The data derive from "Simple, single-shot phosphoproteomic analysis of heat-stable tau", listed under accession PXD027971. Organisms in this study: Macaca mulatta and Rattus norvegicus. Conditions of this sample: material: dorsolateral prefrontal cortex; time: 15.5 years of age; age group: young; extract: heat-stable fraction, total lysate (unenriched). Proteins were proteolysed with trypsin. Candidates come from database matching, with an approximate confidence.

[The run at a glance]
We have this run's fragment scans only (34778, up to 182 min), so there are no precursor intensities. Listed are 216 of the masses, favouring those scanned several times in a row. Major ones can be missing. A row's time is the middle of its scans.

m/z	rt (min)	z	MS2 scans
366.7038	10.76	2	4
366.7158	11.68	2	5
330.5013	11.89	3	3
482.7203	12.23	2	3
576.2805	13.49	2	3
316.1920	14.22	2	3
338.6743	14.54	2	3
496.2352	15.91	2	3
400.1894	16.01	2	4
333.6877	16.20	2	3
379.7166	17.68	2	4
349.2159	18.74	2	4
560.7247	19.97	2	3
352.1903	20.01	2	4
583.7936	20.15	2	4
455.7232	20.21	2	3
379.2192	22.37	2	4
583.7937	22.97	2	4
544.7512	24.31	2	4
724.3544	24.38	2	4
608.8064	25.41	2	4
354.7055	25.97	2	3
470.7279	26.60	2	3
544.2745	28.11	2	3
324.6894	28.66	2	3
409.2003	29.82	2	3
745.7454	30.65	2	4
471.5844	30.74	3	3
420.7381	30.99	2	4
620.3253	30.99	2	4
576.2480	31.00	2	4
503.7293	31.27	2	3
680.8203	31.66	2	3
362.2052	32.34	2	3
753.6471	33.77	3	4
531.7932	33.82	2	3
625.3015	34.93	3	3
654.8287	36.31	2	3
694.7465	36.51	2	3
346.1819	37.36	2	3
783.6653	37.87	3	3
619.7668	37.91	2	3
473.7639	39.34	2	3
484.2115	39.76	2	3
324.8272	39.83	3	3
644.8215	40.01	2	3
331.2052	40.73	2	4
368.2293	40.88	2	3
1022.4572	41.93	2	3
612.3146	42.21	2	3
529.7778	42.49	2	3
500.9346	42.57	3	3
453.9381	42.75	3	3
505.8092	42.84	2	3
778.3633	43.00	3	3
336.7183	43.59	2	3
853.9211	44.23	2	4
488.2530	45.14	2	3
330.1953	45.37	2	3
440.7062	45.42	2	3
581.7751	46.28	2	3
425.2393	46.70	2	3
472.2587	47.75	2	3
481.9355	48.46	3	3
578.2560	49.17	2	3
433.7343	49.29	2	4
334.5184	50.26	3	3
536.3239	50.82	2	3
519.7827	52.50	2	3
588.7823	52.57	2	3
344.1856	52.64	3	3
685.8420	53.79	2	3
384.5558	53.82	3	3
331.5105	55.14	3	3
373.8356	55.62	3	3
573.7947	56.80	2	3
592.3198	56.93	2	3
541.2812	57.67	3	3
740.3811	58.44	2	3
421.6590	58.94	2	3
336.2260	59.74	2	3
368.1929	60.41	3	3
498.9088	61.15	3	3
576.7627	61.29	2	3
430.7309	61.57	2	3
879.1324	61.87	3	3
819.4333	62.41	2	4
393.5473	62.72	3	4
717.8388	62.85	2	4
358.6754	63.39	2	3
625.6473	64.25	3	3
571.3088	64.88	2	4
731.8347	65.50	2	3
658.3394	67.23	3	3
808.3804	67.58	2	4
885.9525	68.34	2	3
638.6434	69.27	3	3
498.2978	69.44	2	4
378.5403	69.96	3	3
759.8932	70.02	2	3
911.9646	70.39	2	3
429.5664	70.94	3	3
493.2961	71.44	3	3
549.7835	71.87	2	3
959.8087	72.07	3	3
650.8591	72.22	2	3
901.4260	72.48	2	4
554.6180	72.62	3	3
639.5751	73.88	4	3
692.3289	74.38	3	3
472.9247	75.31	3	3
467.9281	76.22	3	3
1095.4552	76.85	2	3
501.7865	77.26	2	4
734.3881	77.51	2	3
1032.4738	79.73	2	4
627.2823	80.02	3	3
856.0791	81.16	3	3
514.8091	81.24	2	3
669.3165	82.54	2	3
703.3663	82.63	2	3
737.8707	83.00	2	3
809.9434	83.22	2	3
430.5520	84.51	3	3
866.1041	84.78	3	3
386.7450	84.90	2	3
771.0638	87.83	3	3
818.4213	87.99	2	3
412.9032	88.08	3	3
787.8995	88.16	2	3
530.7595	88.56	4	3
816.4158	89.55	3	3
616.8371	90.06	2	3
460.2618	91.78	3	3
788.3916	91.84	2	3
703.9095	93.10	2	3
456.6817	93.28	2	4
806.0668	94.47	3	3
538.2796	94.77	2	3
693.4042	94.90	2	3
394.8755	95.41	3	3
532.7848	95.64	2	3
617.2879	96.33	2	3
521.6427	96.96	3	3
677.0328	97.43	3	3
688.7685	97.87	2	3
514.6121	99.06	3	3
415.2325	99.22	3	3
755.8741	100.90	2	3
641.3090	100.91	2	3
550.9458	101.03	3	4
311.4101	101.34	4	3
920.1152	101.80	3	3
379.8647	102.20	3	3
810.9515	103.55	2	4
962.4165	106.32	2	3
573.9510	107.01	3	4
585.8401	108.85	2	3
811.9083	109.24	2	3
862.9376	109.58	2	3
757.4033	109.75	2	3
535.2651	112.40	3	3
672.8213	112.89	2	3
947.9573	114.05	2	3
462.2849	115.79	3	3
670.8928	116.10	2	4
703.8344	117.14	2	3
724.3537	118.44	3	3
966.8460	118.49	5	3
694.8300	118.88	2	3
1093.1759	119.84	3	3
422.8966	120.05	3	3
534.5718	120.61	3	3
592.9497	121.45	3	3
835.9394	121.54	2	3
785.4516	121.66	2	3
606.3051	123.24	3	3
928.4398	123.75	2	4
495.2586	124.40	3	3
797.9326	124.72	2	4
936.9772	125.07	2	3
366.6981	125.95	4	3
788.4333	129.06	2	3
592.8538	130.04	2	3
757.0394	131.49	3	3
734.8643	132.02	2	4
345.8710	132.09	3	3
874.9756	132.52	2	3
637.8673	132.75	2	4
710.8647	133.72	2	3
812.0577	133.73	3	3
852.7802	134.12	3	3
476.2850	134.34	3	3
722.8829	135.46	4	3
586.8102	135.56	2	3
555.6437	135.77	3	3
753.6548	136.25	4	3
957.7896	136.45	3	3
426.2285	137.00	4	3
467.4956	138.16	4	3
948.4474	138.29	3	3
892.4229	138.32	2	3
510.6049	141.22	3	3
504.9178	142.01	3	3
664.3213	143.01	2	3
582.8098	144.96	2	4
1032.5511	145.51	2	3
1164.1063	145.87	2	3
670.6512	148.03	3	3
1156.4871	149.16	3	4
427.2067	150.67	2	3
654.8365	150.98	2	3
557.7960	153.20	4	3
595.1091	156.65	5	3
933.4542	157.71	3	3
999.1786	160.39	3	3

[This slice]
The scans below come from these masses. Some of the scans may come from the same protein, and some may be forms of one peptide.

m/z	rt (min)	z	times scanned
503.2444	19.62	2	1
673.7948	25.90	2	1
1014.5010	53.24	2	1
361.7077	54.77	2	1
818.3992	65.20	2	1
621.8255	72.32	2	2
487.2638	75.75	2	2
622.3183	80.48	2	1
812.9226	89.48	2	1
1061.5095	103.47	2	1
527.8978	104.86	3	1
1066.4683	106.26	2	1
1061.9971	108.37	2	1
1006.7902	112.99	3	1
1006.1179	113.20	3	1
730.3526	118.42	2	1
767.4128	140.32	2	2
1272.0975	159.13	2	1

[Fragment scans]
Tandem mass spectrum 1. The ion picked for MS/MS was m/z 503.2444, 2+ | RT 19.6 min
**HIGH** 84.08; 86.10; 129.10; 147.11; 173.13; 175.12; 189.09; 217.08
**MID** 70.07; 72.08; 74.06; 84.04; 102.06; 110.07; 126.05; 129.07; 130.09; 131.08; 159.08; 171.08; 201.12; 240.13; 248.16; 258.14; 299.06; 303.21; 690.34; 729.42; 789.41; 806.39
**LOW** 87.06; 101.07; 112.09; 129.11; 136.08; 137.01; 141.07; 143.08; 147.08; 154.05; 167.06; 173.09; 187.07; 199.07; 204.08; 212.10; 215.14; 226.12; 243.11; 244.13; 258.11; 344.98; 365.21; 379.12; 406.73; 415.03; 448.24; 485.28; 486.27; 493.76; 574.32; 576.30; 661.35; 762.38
Putative IDs:
1) SEVNQAETK (99%)
Source protein: Protein prune homolog 2 (PRUNE2, A0A1D5QMC1)
Ion assignments: 129.10 = y1-18; 84.08 = imm K-17; 217.08 = b2; 189.09 = a2; 147.11 = y1; 72.08 = imm V; 690.34 = y6; 789.41 = y7; 102.06 = imm E; 84.04 = imm E-18; 130.09 = y1-17; 248.16 = y2; 74.06 = imm T; 101.07 = imm Q; 199.07 = b2-18; 87.06 = imm N; 448.24 = y4; 576.30 = y5

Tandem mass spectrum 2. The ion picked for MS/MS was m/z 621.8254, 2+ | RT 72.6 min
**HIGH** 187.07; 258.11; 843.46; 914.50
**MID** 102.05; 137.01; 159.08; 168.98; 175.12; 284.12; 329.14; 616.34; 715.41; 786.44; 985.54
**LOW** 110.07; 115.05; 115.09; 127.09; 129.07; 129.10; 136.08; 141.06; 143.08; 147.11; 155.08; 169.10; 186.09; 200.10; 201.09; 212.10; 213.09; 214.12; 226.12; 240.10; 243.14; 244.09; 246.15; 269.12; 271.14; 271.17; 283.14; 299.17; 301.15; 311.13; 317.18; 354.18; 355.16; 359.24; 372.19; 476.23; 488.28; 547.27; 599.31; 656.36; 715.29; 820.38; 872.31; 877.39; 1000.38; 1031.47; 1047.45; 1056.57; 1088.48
Putative IDs:
1) GEAAAGAVQELAR (99%)
Source protein: Proprotein convertase subtilisin/kexin type 1 inhibitor (PCSK1N, F7G8B6)
Ion assignments: 843.46 = y8; 914.50 = y9; 258.11 = b3; 187.07 = b2; 715.41 = y6; 616.34 = y5; 985.54 = y10; 329.14 = b4; 786.44 = y7; 175.12 = y1; 159.08 = a2; 102.05 = imm E; 1056.57 = y11; 143.08 = int. AA; 488.28 = y4; 301.15 = a4; 200.10 = int. AAG; 359.24 = y3; 246.15 = y2; 271.14 = int. AAAG; 201.09 = int. EA; 115.09 = int. AA-28; 129.07 = int. AG; 299.17 = int. AVQ; 311.13 = b4-18; 240.10 = b3-18; 599.31 = y5-17; 214.12 = int. AAA

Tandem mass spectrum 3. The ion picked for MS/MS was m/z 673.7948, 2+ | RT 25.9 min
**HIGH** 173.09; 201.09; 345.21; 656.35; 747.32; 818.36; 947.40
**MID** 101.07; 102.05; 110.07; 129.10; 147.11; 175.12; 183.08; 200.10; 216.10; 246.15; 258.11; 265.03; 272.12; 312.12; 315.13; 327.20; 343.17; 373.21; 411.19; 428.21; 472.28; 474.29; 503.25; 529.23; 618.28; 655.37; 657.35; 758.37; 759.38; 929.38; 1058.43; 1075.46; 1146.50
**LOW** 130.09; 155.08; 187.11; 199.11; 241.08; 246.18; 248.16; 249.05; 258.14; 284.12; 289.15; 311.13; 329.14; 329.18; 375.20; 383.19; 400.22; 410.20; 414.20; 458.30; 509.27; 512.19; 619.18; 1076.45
Putative IDs:
1) AEAQEAEDQQ[Deamidated]AR (90%)
2) AEAQEAEDQ[Deamidated]QAR (5%)
Source protein: Proprotein convertase subtilisin/kexin type 1 inhibitor (PCSK1N, F7G8B6)
Ion assignments for the leading candidate: 947.40 = y8; 201.09 = b2; 818.36 = y7; 173.09 = a2; 747.32 = y6; 503.25 = y4; 618.28 = y5; 200.10 = int. AQ; 1146.50 = y10; 175.12 = y1; 529.23 = b5; 183.08 = b2-18; 272.12 = b3; 246.15 = y2; 1075.46 = y9; 1058.43 = y9-17; 102.05 = imm E; 101.07 = imm Q; 929.38 = y8-18; 258.11 = int. QE; 329.14 = int. EAQ; 375.20 = y3; 311.13 = int. EAQ-18; 512.19 = b5-17

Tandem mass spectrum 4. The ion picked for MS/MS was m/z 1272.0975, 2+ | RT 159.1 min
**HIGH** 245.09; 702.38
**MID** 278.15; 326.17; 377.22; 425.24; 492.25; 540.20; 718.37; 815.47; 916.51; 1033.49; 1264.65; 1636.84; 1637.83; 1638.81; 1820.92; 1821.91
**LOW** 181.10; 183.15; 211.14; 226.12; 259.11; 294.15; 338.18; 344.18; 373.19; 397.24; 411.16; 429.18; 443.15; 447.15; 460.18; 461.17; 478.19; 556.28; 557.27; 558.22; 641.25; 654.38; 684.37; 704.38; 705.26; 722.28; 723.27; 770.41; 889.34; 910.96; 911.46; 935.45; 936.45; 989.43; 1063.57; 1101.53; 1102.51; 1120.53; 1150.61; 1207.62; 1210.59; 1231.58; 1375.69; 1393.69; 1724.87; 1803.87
Putative IDs: unassigned
Part of the spectrum fits: QFDSPM[Oxidation]PSPFQGGSFTLPLDVMK (2+), giving 377.22 = y3; 478.19 = b4; 492.25 = y4; 702.38 = y6; 722.28 = b6; 815.47 = y7; 916.51 = y8; 1636.84 = y15; 1820.92 = y17

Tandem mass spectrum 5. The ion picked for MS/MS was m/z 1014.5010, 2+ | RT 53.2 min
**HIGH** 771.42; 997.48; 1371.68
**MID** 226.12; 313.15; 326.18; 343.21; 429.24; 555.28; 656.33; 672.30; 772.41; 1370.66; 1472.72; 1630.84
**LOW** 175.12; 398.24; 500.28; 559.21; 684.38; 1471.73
Putative IDs:
1) SPGALETPSAAGSQGNTAPQGK selected as M+2 (90%)
Source protein: PALM2 and AKAP2 fusion (PALM2AKAP2, F7C0F7)
Ion assignments: 429.24 = y4; 313.15 = b4; 1370.66 = y15; 555.28 = b6; 1472.72 = y16 iso1; 656.33 = b7; 226.12 = int. PGA; 1471.73 = y16; 500.28 = y5

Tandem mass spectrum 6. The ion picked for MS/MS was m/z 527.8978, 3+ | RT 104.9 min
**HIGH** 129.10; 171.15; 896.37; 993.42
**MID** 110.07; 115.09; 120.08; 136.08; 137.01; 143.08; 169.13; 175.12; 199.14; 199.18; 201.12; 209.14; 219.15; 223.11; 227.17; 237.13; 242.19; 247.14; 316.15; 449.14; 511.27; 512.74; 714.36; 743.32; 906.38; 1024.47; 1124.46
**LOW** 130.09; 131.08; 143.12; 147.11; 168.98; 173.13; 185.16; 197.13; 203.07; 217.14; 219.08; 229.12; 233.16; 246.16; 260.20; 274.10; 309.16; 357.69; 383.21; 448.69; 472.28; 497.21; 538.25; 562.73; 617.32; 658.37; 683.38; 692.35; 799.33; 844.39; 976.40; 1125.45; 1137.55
Putative IDs:
1) AASDLMSYCEQHAR (99%)
Source protein: Guanine nucleotide-binding protein subunit gamma (GNG7, F7BB02)
Ion assignments: 993.42 = y8; 115.09 = a2; 743.32 = y6; 143.08 = b2; 110.07 = imm H; 136.08 = imm Y; 906.38 = y7; 316.15 = int. SDL; 1124.46 = y9; 175.12 = y1; 511.27 = y4; 383.21 = y3; 246.16 = y2; 497.21 = y8^2+; 562.73 = y9^2+; 976.40 = y8-17; 274.10 = int. ASD

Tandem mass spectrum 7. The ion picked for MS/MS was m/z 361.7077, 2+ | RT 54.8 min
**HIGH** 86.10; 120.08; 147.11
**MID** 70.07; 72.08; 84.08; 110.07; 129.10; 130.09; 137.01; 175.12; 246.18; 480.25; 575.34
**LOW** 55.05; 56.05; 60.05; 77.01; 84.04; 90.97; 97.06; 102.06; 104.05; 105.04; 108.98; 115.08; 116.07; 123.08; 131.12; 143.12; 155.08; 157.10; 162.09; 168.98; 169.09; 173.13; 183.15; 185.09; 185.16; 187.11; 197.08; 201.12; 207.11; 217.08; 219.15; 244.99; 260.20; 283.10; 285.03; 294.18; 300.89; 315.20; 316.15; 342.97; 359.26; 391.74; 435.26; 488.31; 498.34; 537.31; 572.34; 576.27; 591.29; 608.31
Putative IDs: no peptide assigned

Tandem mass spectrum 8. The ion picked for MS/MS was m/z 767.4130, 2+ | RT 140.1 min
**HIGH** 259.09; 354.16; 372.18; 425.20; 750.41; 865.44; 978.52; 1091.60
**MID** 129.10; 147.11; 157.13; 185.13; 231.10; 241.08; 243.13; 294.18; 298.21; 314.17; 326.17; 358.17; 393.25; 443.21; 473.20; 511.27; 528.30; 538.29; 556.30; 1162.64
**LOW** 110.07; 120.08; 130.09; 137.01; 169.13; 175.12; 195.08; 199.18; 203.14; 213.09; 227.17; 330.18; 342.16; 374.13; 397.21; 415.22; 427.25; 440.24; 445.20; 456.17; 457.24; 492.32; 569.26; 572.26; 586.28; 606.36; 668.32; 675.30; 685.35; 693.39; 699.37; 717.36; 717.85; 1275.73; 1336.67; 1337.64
Putative IDs:
1) EELALLDGSNVVFK (99%)
Source protein: Prefoldin subunit 6 (PFDN6, I0FNG3)
Ion assignments: 865.44 = y8; 978.52 = y9; 259.09 = b2; 354.16 = b3-18; 750.41 = y7; 425.20 = b4-18; 372.18 = b3; 1091.60 = y10; 443.21 = b4; 1162.64 = y11; 294.18 = y2; 231.10 = a2; 393.25 = y3; 241.08 = b2-18; 185.13 = int. LA; 129.10 = y1-18; 147.11 = y1; 556.30 = b5; 314.17 = int. ELA; 298.21 = int. LAL; 157.13 = int. LA-28; 358.17 = int. GSNV; 243.13 = int. EL; 528.30 = a5; 538.29 = b5-18; 120.08 = imm F; 492.32 = y4; 199.18 = int. LL-28; 130.09 = y1-17; 1275.73 = y12; 427.25 = int. ELAL; 606.36 = y5; 693.39 = y6; 415.22 = a4; 227.17 = int. LL; 374.13 = int. DGSN

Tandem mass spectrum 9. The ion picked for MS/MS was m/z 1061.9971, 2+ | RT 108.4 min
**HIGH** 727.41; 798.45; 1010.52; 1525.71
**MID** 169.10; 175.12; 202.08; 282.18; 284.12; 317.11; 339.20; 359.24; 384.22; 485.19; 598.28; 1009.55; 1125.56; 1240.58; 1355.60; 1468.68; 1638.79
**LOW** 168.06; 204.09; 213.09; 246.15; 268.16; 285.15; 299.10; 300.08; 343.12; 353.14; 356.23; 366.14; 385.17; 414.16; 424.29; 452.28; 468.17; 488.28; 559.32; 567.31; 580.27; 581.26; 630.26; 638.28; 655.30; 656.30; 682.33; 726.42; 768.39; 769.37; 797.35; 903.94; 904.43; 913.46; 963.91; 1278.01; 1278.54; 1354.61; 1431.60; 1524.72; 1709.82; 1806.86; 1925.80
Putative IDs:
1) NSDPALGLDDDPDAPAAQ[Deamidated]LAR (99%)
Source protein: Proprotein convertase subtilisin/kexin type 1 inhibitor (PCSK1N, F7G8B6)
Ion assignments: 1010.52 = y10; 1525.71 = y15; 798.45 = y8; 727.41 = y7; 1355.60 = y13; 598.28 = b6; 169.10 = int. PA; 1125.56 = y11; 1240.58 = y12; 1638.79 = y16; 1468.68 = y14; 282.18 = int. PAL; 202.08 = b2; 485.19 = b5; 317.11 = b3; 339.20 = int. PALG; 175.12 = y1; 359.24 = y3; 284.12 = int. DPA; 768.39 = b8; 655.30 = b7; 567.31 = int. PALGLD; 903.94 = y18^2+; 452.28 = int. PALGL; 414.16 = b4; 581.26 = b6-17; 468.17 = b5-17; 580.27 = b6-18; 246.15 = y2; 213.09 = int. DP; 559.32 = y5; 299.10 = b3-18; 913.46 = y9; 1806.86 = y18; 638.28 = b7-17; 488.28 = y4; 300.08 = b3-17; 1709.82 = y17

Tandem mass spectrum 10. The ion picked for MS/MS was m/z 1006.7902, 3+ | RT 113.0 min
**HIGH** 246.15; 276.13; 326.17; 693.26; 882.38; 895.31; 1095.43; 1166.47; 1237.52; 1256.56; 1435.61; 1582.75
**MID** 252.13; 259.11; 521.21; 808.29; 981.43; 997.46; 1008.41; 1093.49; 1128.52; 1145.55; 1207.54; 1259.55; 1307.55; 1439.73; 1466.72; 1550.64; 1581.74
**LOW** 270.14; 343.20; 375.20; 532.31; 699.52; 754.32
Putative IDs:
1) FQVPTAHSEMQPLDPTAASISDGDC[Carbamidomethyl]DAR selected as M+2 (99%)
Source protein: Family with sequence similarity 219 member A (FAM219A, F7HCD2)
Ion assignments: 895.31 = y8; 276.13 = b2; 1435.61 = y14; 1256.56 = b11; 693.26 = y6; 326.17 = int. PLD; 1095.43 = y10; 1582.75 = b14 iso1; 1166.47 = y11; 246.15 = y2; 1237.52 = y12; 1581.74 = b14; 808.29 = y7; 1550.64 = y15; 1008.41 = y9; 521.21 = y4; 259.11 = b2-17; 1128.52 = b10; 252.13 = int. PTA-18; 1466.72 = b13; 997.46 = b9; 375.20 = b3; 270.14 = int. PTA

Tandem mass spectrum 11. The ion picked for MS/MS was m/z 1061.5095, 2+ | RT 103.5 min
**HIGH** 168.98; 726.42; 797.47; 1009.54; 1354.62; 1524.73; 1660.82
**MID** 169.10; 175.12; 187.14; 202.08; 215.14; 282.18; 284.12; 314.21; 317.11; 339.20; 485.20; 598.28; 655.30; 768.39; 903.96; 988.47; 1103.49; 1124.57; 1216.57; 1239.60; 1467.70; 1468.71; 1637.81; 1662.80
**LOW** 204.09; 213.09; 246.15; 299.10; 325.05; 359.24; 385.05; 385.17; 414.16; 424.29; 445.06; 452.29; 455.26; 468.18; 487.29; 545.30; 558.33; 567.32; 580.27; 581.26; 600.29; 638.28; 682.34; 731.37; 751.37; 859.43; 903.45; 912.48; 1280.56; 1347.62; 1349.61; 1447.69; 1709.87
Compared with scan 9, this peptide measures about 0.98 Da lighter. Shared peaks include that scan's b4, b5, b6, b7, b8, y1, y2 and y3. Shifted by that mass: that scan's y5 to 558.33, y7 to 726.42, y8 to 797.47, y10 to 1009.54, y11 to 1124.57.
Putative IDs:
1) NSDPALGLDDDPDAPAAQLAR (99%)
Source protein: Proprotein convertase subtilisin/kexin type 1 inhibitor (PCSK1N, F7G8B6)
Ion assignments: 1009.54 = y10; 1354.62 = y13; 1524.73 = y15; 797.47 = y8; 726.42 = y7; 598.28 = b6; 1124.57 = y11; 169.10 = int. PA; 1239.60 = y12; 175.12 = y1; 485.20 = b5; 768.39 = b8; 1637.81 = y16; 655.30 = b7; 284.12 = int. DPA; 339.20 = int. PALG; 202.08 = b2; 1468.71 = y14 iso1; 1467.70 = y14; 317.11 = b3; 282.18 = int. PAL; 567.32 = int. PALGLD; 452.29 = int. PALGL; 246.15 = y2; 558.33 = y5; 903.45 = y18^2+; 359.24 = y3; 213.09 = int. DP; 580.27 = b6-18; 581.26 = b6-17; 414.16 = b4; 638.28 = b7-17; 299.10 = b3-18; 751.37 = b8-17

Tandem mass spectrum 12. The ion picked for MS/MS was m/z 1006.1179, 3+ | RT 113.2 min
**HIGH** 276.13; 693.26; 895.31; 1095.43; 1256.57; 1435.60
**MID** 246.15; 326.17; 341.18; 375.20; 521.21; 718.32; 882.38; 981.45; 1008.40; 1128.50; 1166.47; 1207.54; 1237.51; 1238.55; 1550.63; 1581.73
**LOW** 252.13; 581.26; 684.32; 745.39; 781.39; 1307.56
Putative IDs:
1) FQVPTAHSEMQPLDPTAASISDGDC[Carbamidomethyl]DAR (99%)
Source protein: Family with sequence similarity 219 member A (FAM219A, F7HCD2)
Ion assignments: 895.31 = y8; 276.13 = b2; 693.26 = y6; 1256.57 = b11; 1435.60 = y14; 1095.43 = y10; 1581.73 = b14; 326.17 = int. PLD; 246.15 = y2; 1166.47 = y11; 1008.40 = y9; 1237.51 = y12; 521.21 = y4; 341.18 = int. PTAA; 1550.63 = y15; 375.20 = b3; 1238.55 = b11-18; 781.39 = b7

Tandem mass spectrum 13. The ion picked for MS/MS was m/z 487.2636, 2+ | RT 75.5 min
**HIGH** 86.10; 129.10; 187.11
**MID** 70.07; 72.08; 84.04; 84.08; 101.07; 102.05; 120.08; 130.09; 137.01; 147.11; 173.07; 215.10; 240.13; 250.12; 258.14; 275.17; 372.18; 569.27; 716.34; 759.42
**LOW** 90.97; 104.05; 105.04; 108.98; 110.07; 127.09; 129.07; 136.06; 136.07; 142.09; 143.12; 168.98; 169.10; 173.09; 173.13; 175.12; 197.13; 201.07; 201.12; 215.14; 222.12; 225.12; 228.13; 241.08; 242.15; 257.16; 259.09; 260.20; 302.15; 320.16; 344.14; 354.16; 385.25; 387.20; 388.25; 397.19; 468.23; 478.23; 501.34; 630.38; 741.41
Putative IDs:
1) DVEELIQK (99%)
Source protein: PALM2 and AKAP2 fusion (PALM2AKAP2, F7C0F7)
Ion assignments: 187.11 = a2; 129.10 = y1-18; 86.10 = imm L/I; 84.08 = imm K-17; 72.08 = imm V; 147.11 = y1; 759.42 = y6; 258.14 = y2-17; 102.05 = imm E; 215.10 = b2; 84.04 = imm E-18; 130.09 = y1-17; 275.17 = y2; 101.07 = imm Q; 372.18 = int. EEL; 388.25 = y3; 630.38 = y5; 257.16 = y2-18; 501.34 = y4; 741.41 = y6-18; 354.16 = int. EEL-18; 344.14 = b3

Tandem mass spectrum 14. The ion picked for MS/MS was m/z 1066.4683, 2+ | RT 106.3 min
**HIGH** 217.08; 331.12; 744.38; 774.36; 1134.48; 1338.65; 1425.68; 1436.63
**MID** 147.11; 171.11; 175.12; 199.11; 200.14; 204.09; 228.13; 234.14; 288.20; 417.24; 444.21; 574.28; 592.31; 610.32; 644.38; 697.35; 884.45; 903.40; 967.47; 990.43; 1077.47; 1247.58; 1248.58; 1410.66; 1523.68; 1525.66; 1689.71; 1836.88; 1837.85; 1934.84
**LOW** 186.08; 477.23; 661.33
Putative IDs:
1) SENIYDYLGSSEPAENESK (99%)
Source protein: Protein prune homolog 2 (PRUNE2, A0A1D5QMC1)
Ion assignments: 774.36 = y7; 1134.48 = y11; 331.12 = b3; 217.08 = b2; 171.11 = int. LG; 1248.58 = y12 iso1; 1247.58 = y12; 444.21 = b4; 1077.47 = y10; 1525.66 = y14; 990.43 = y9; 234.14 = y2; 147.11 = y1; 903.40 = y8; 200.14 = int. NI-28; 228.13 = int. NI; 477.23 = y4

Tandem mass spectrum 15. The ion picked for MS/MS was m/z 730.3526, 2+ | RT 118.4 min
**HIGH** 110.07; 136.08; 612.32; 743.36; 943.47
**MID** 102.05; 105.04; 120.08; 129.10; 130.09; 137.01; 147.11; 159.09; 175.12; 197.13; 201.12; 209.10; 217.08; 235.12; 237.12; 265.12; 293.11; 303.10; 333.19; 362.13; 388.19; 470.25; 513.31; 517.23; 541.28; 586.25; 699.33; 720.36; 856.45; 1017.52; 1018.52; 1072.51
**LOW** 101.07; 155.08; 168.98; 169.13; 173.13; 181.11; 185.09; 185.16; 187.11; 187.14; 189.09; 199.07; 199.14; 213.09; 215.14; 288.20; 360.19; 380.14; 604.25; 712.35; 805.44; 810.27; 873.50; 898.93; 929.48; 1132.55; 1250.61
Putative IDs:
1) [Gln->pyro-Glu]-QLYESLMAAHASR (99%)
Source protein: Protein MIX23 (MIX23, F7HMS8)
Ion assignments: 136.08 = imm Y; 743.36 = y7; 110.07 = imm H; 612.32 = y6; 943.47 = y9; 293.11 = int. YE; 175.12 = y1; 856.45 = y8; 265.12 = int. YE-28; 388.19 = b3; 470.25 = y4; 209.10 = int. AH; 541.28 = y5; 586.25 = b5-18; 1072.51 = y10; 102.05 = imm E; 201.12 = int. SL; 197.13 = a2; 362.13 = int. YES-18; 333.19 = y3; 217.08 = int. ES; 699.33 = b6-18; 517.23 = b4; 199.07 = int. ES-18; 189.09 = int. ES-28; 101.07 = imm Q; 604.25 = b5; 360.19 = a3; 380.14 = int. YES; 181.11 = int. AH-28; 173.13 = int. SL-28

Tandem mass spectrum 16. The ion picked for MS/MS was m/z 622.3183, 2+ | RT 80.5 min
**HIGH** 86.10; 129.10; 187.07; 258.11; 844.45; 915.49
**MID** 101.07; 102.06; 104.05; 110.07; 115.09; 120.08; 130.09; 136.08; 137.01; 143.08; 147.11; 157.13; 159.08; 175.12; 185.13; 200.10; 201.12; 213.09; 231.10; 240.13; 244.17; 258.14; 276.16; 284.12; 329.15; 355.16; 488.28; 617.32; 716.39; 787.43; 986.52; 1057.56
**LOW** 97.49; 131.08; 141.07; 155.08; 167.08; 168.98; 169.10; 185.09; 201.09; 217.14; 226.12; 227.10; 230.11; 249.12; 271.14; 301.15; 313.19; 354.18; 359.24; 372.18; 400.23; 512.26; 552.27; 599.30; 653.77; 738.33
Compared with scan 2, the neutral mass is about 0.99 Da heavier. Shared peaks include scan 2's b2, b3, b4, y1, y3 and y4. Shifted by that mass: that scan's y5 to 617.32, y6 to 716.39, y7 to 787.43, y8 to 844.45, y9 to 915.49.
Putative IDs:
1) GEAAAGAVQ[Deamidated]ELAR (99%)
Source protein: Proprotein convertase subtilisin/kexin type 1 inhibitor (PCSK1N, F7G8B6)
Ion assignments: 844.45 = y8; 86.10 = imm L/I; 915.49 = y9; 258.11 = b3; 187.07 = b2; 716.39 = y6; 157.13 = int. LA-28; 200.10 = int. AAG; 617.32 = y5; 986.52 = y10; 175.12 = y1; 159.08 = a2; 787.43 = y7; 329.15 = b4; 102.06 = imm E; 143.08 = int. AA; 488.28 = y4; 185.13 = int. LA; 1057.56 = y11; 115.09 = int. AA-28; 271.14 = int. AAAG; 201.09 = int. EA; 359.24 = y3; 301.15 = a4; 230.11 = a3; 738.33 = b9-18

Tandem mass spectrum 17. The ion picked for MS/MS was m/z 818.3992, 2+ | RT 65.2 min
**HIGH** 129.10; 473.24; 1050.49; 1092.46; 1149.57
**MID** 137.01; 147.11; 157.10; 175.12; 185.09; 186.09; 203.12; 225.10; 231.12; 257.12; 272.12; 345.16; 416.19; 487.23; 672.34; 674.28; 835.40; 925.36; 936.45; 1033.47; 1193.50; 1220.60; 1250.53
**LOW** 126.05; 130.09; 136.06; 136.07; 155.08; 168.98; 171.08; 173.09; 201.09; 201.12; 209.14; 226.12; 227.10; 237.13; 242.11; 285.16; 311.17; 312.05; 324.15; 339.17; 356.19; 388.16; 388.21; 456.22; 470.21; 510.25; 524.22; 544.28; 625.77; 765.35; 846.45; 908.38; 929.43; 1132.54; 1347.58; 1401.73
Putative IDs:
1) MVNAAVNTYGAAPGGSR (99%)
Source protein: Neuronal tyrosine-phosphorylated phosphoinositide-3-kinase adaptor 2 (NYAP2, A0A1D5QY88)
Ion assignments: 1050.49 = y11; 1149.57 = y12; 473.24 = y5; 672.34 = y8; 835.40 = y9; 1220.60 = y13; 345.16 = b3; 936.45 = y10; 203.12 = a2; 257.12 = int. NAA; 416.19 = b4; 487.23 = b5; 231.12 = b2; 1033.47 = y11-17; 186.09 = int. NA; 175.12 = y1; 456.22 = y5-17; 544.28 = y6; 356.19 = int. VNAA; 136.07 = imm Y; 155.08 = int. PG; 470.21 = b5-17; 226.12 = int. APG; 285.16 = int. VNA; 1132.54 = y12-17

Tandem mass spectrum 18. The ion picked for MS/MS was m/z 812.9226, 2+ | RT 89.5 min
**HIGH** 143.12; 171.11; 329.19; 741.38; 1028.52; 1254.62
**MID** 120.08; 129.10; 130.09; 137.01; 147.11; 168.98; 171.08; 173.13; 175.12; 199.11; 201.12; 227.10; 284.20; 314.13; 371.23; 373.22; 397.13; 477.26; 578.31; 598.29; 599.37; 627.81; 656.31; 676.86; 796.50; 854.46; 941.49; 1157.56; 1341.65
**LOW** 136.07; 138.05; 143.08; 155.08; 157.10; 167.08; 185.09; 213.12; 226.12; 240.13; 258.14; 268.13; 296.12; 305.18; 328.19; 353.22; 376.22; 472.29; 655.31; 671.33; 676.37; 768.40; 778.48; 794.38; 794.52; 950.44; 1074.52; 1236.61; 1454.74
Putative IDs:
1) AVLSPESSIYTTASAK (99%)
Source protein: Potassium voltage-gated channel subfamily B member 1 (KCNB1, F7HS63)
Ion assignments: 1254.62 = y12; 171.11 = b2; 1028.52 = y10; 143.12 = a2; 741.38 = y7; 1341.65 = y13; 201.12 = y2-17; 129.10 = y1-18; 627.81 = y12^2+; 284.20 = b3; 227.10 = int. PE; 199.11 = int. PE-28; 941.49 = y9; 1157.56 = y11; 578.31 = y6; 371.23 = b4; 314.13 = int. SPE; 147.11 = y1; 477.26 = y5; 854.46 = y8; 130.09 = y1-17; 157.10 = int. SP-28; 768.40 = y15-18^2+; 136.07 = imm Y; 305.18 = y3; 1454.74 = y14; 185.09 = int. SP; 1236.61 = y12-18; 671.33 = y13^2+; 167.08 = int. SP-18; 353.22 = b4-18; 296.12 = int. SPE-18; 376.22 = y4

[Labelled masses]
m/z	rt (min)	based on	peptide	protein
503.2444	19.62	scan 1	SEVNQAETK	PRUNE2
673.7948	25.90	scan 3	AEAQEAEDQQ[Deamidated]AR (site uncertain)	PCSK1N
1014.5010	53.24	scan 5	SPGALETPSAAGSQGNTAPQGK selected as M+2	PALM2AKAP2
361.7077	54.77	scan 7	unlabelled	-
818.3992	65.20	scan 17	MVNAAVNTYGAAPGGSR	NYAP2
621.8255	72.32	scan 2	GEAAAGAVQELAR	PCSK1N
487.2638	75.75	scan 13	DVEELIQK	PALM2AKAP2
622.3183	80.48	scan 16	GEAAAGAVQ[Deamidated]ELAR	PCSK1N
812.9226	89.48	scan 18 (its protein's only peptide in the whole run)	AVLSPESSIYTTASAK	KCNB1 (rests on one peptide)
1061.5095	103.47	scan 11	NSDPALGLDDDPDAPAAQLAR	PCSK1N
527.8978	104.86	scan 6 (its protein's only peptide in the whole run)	AASDLMSYCEQHAR	GNG7 (rests on one peptide)
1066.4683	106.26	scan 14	SENIYDYLGSSEPAENESK	PRUNE2
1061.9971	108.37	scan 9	NSDPALGLDDDPDAPAAQ[Deamidated]LAR	PCSK1N
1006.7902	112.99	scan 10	FQVPTAHSEMQPLDPTAASISDGDC[Carbamidomethyl]DAR selected as M+2	FAM219A
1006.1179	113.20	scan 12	FQVPTAHSEMQPLDPTAASISDGDC[Carbamidomethyl]DAR	FAM219A
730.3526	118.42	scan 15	[Gln->pyro-Glu]-QLYESLMAAHASR	MIX23
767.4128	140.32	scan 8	EELALLDGSNVVFK	PFDN6
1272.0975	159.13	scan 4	unlabelled	-

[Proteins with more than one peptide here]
- Scans 1 and 14: 2 peptides of Protein prune homolog 2 (PRUNE2, A0A1D5QMC1). These scans cover residues 1733-1751 and 2437-2445 of its 3119 residues.
- Scans 2, 3, 9, 11 and 16: 3 peptides of Proprotein convertase subtilisin/kexin type 1 inhibitor (PCSK1N, F7G8B6). These scans cover residues 66-78, 94-105 and 119-139 of its 261 residues.
- Scans 5 and 13: 2 peptides of PALM2 and AKAP2 fusion (PALM2AKAP2, F7C0F7). These scans cover residues 232-239 and 862-883 of its 1328 residues.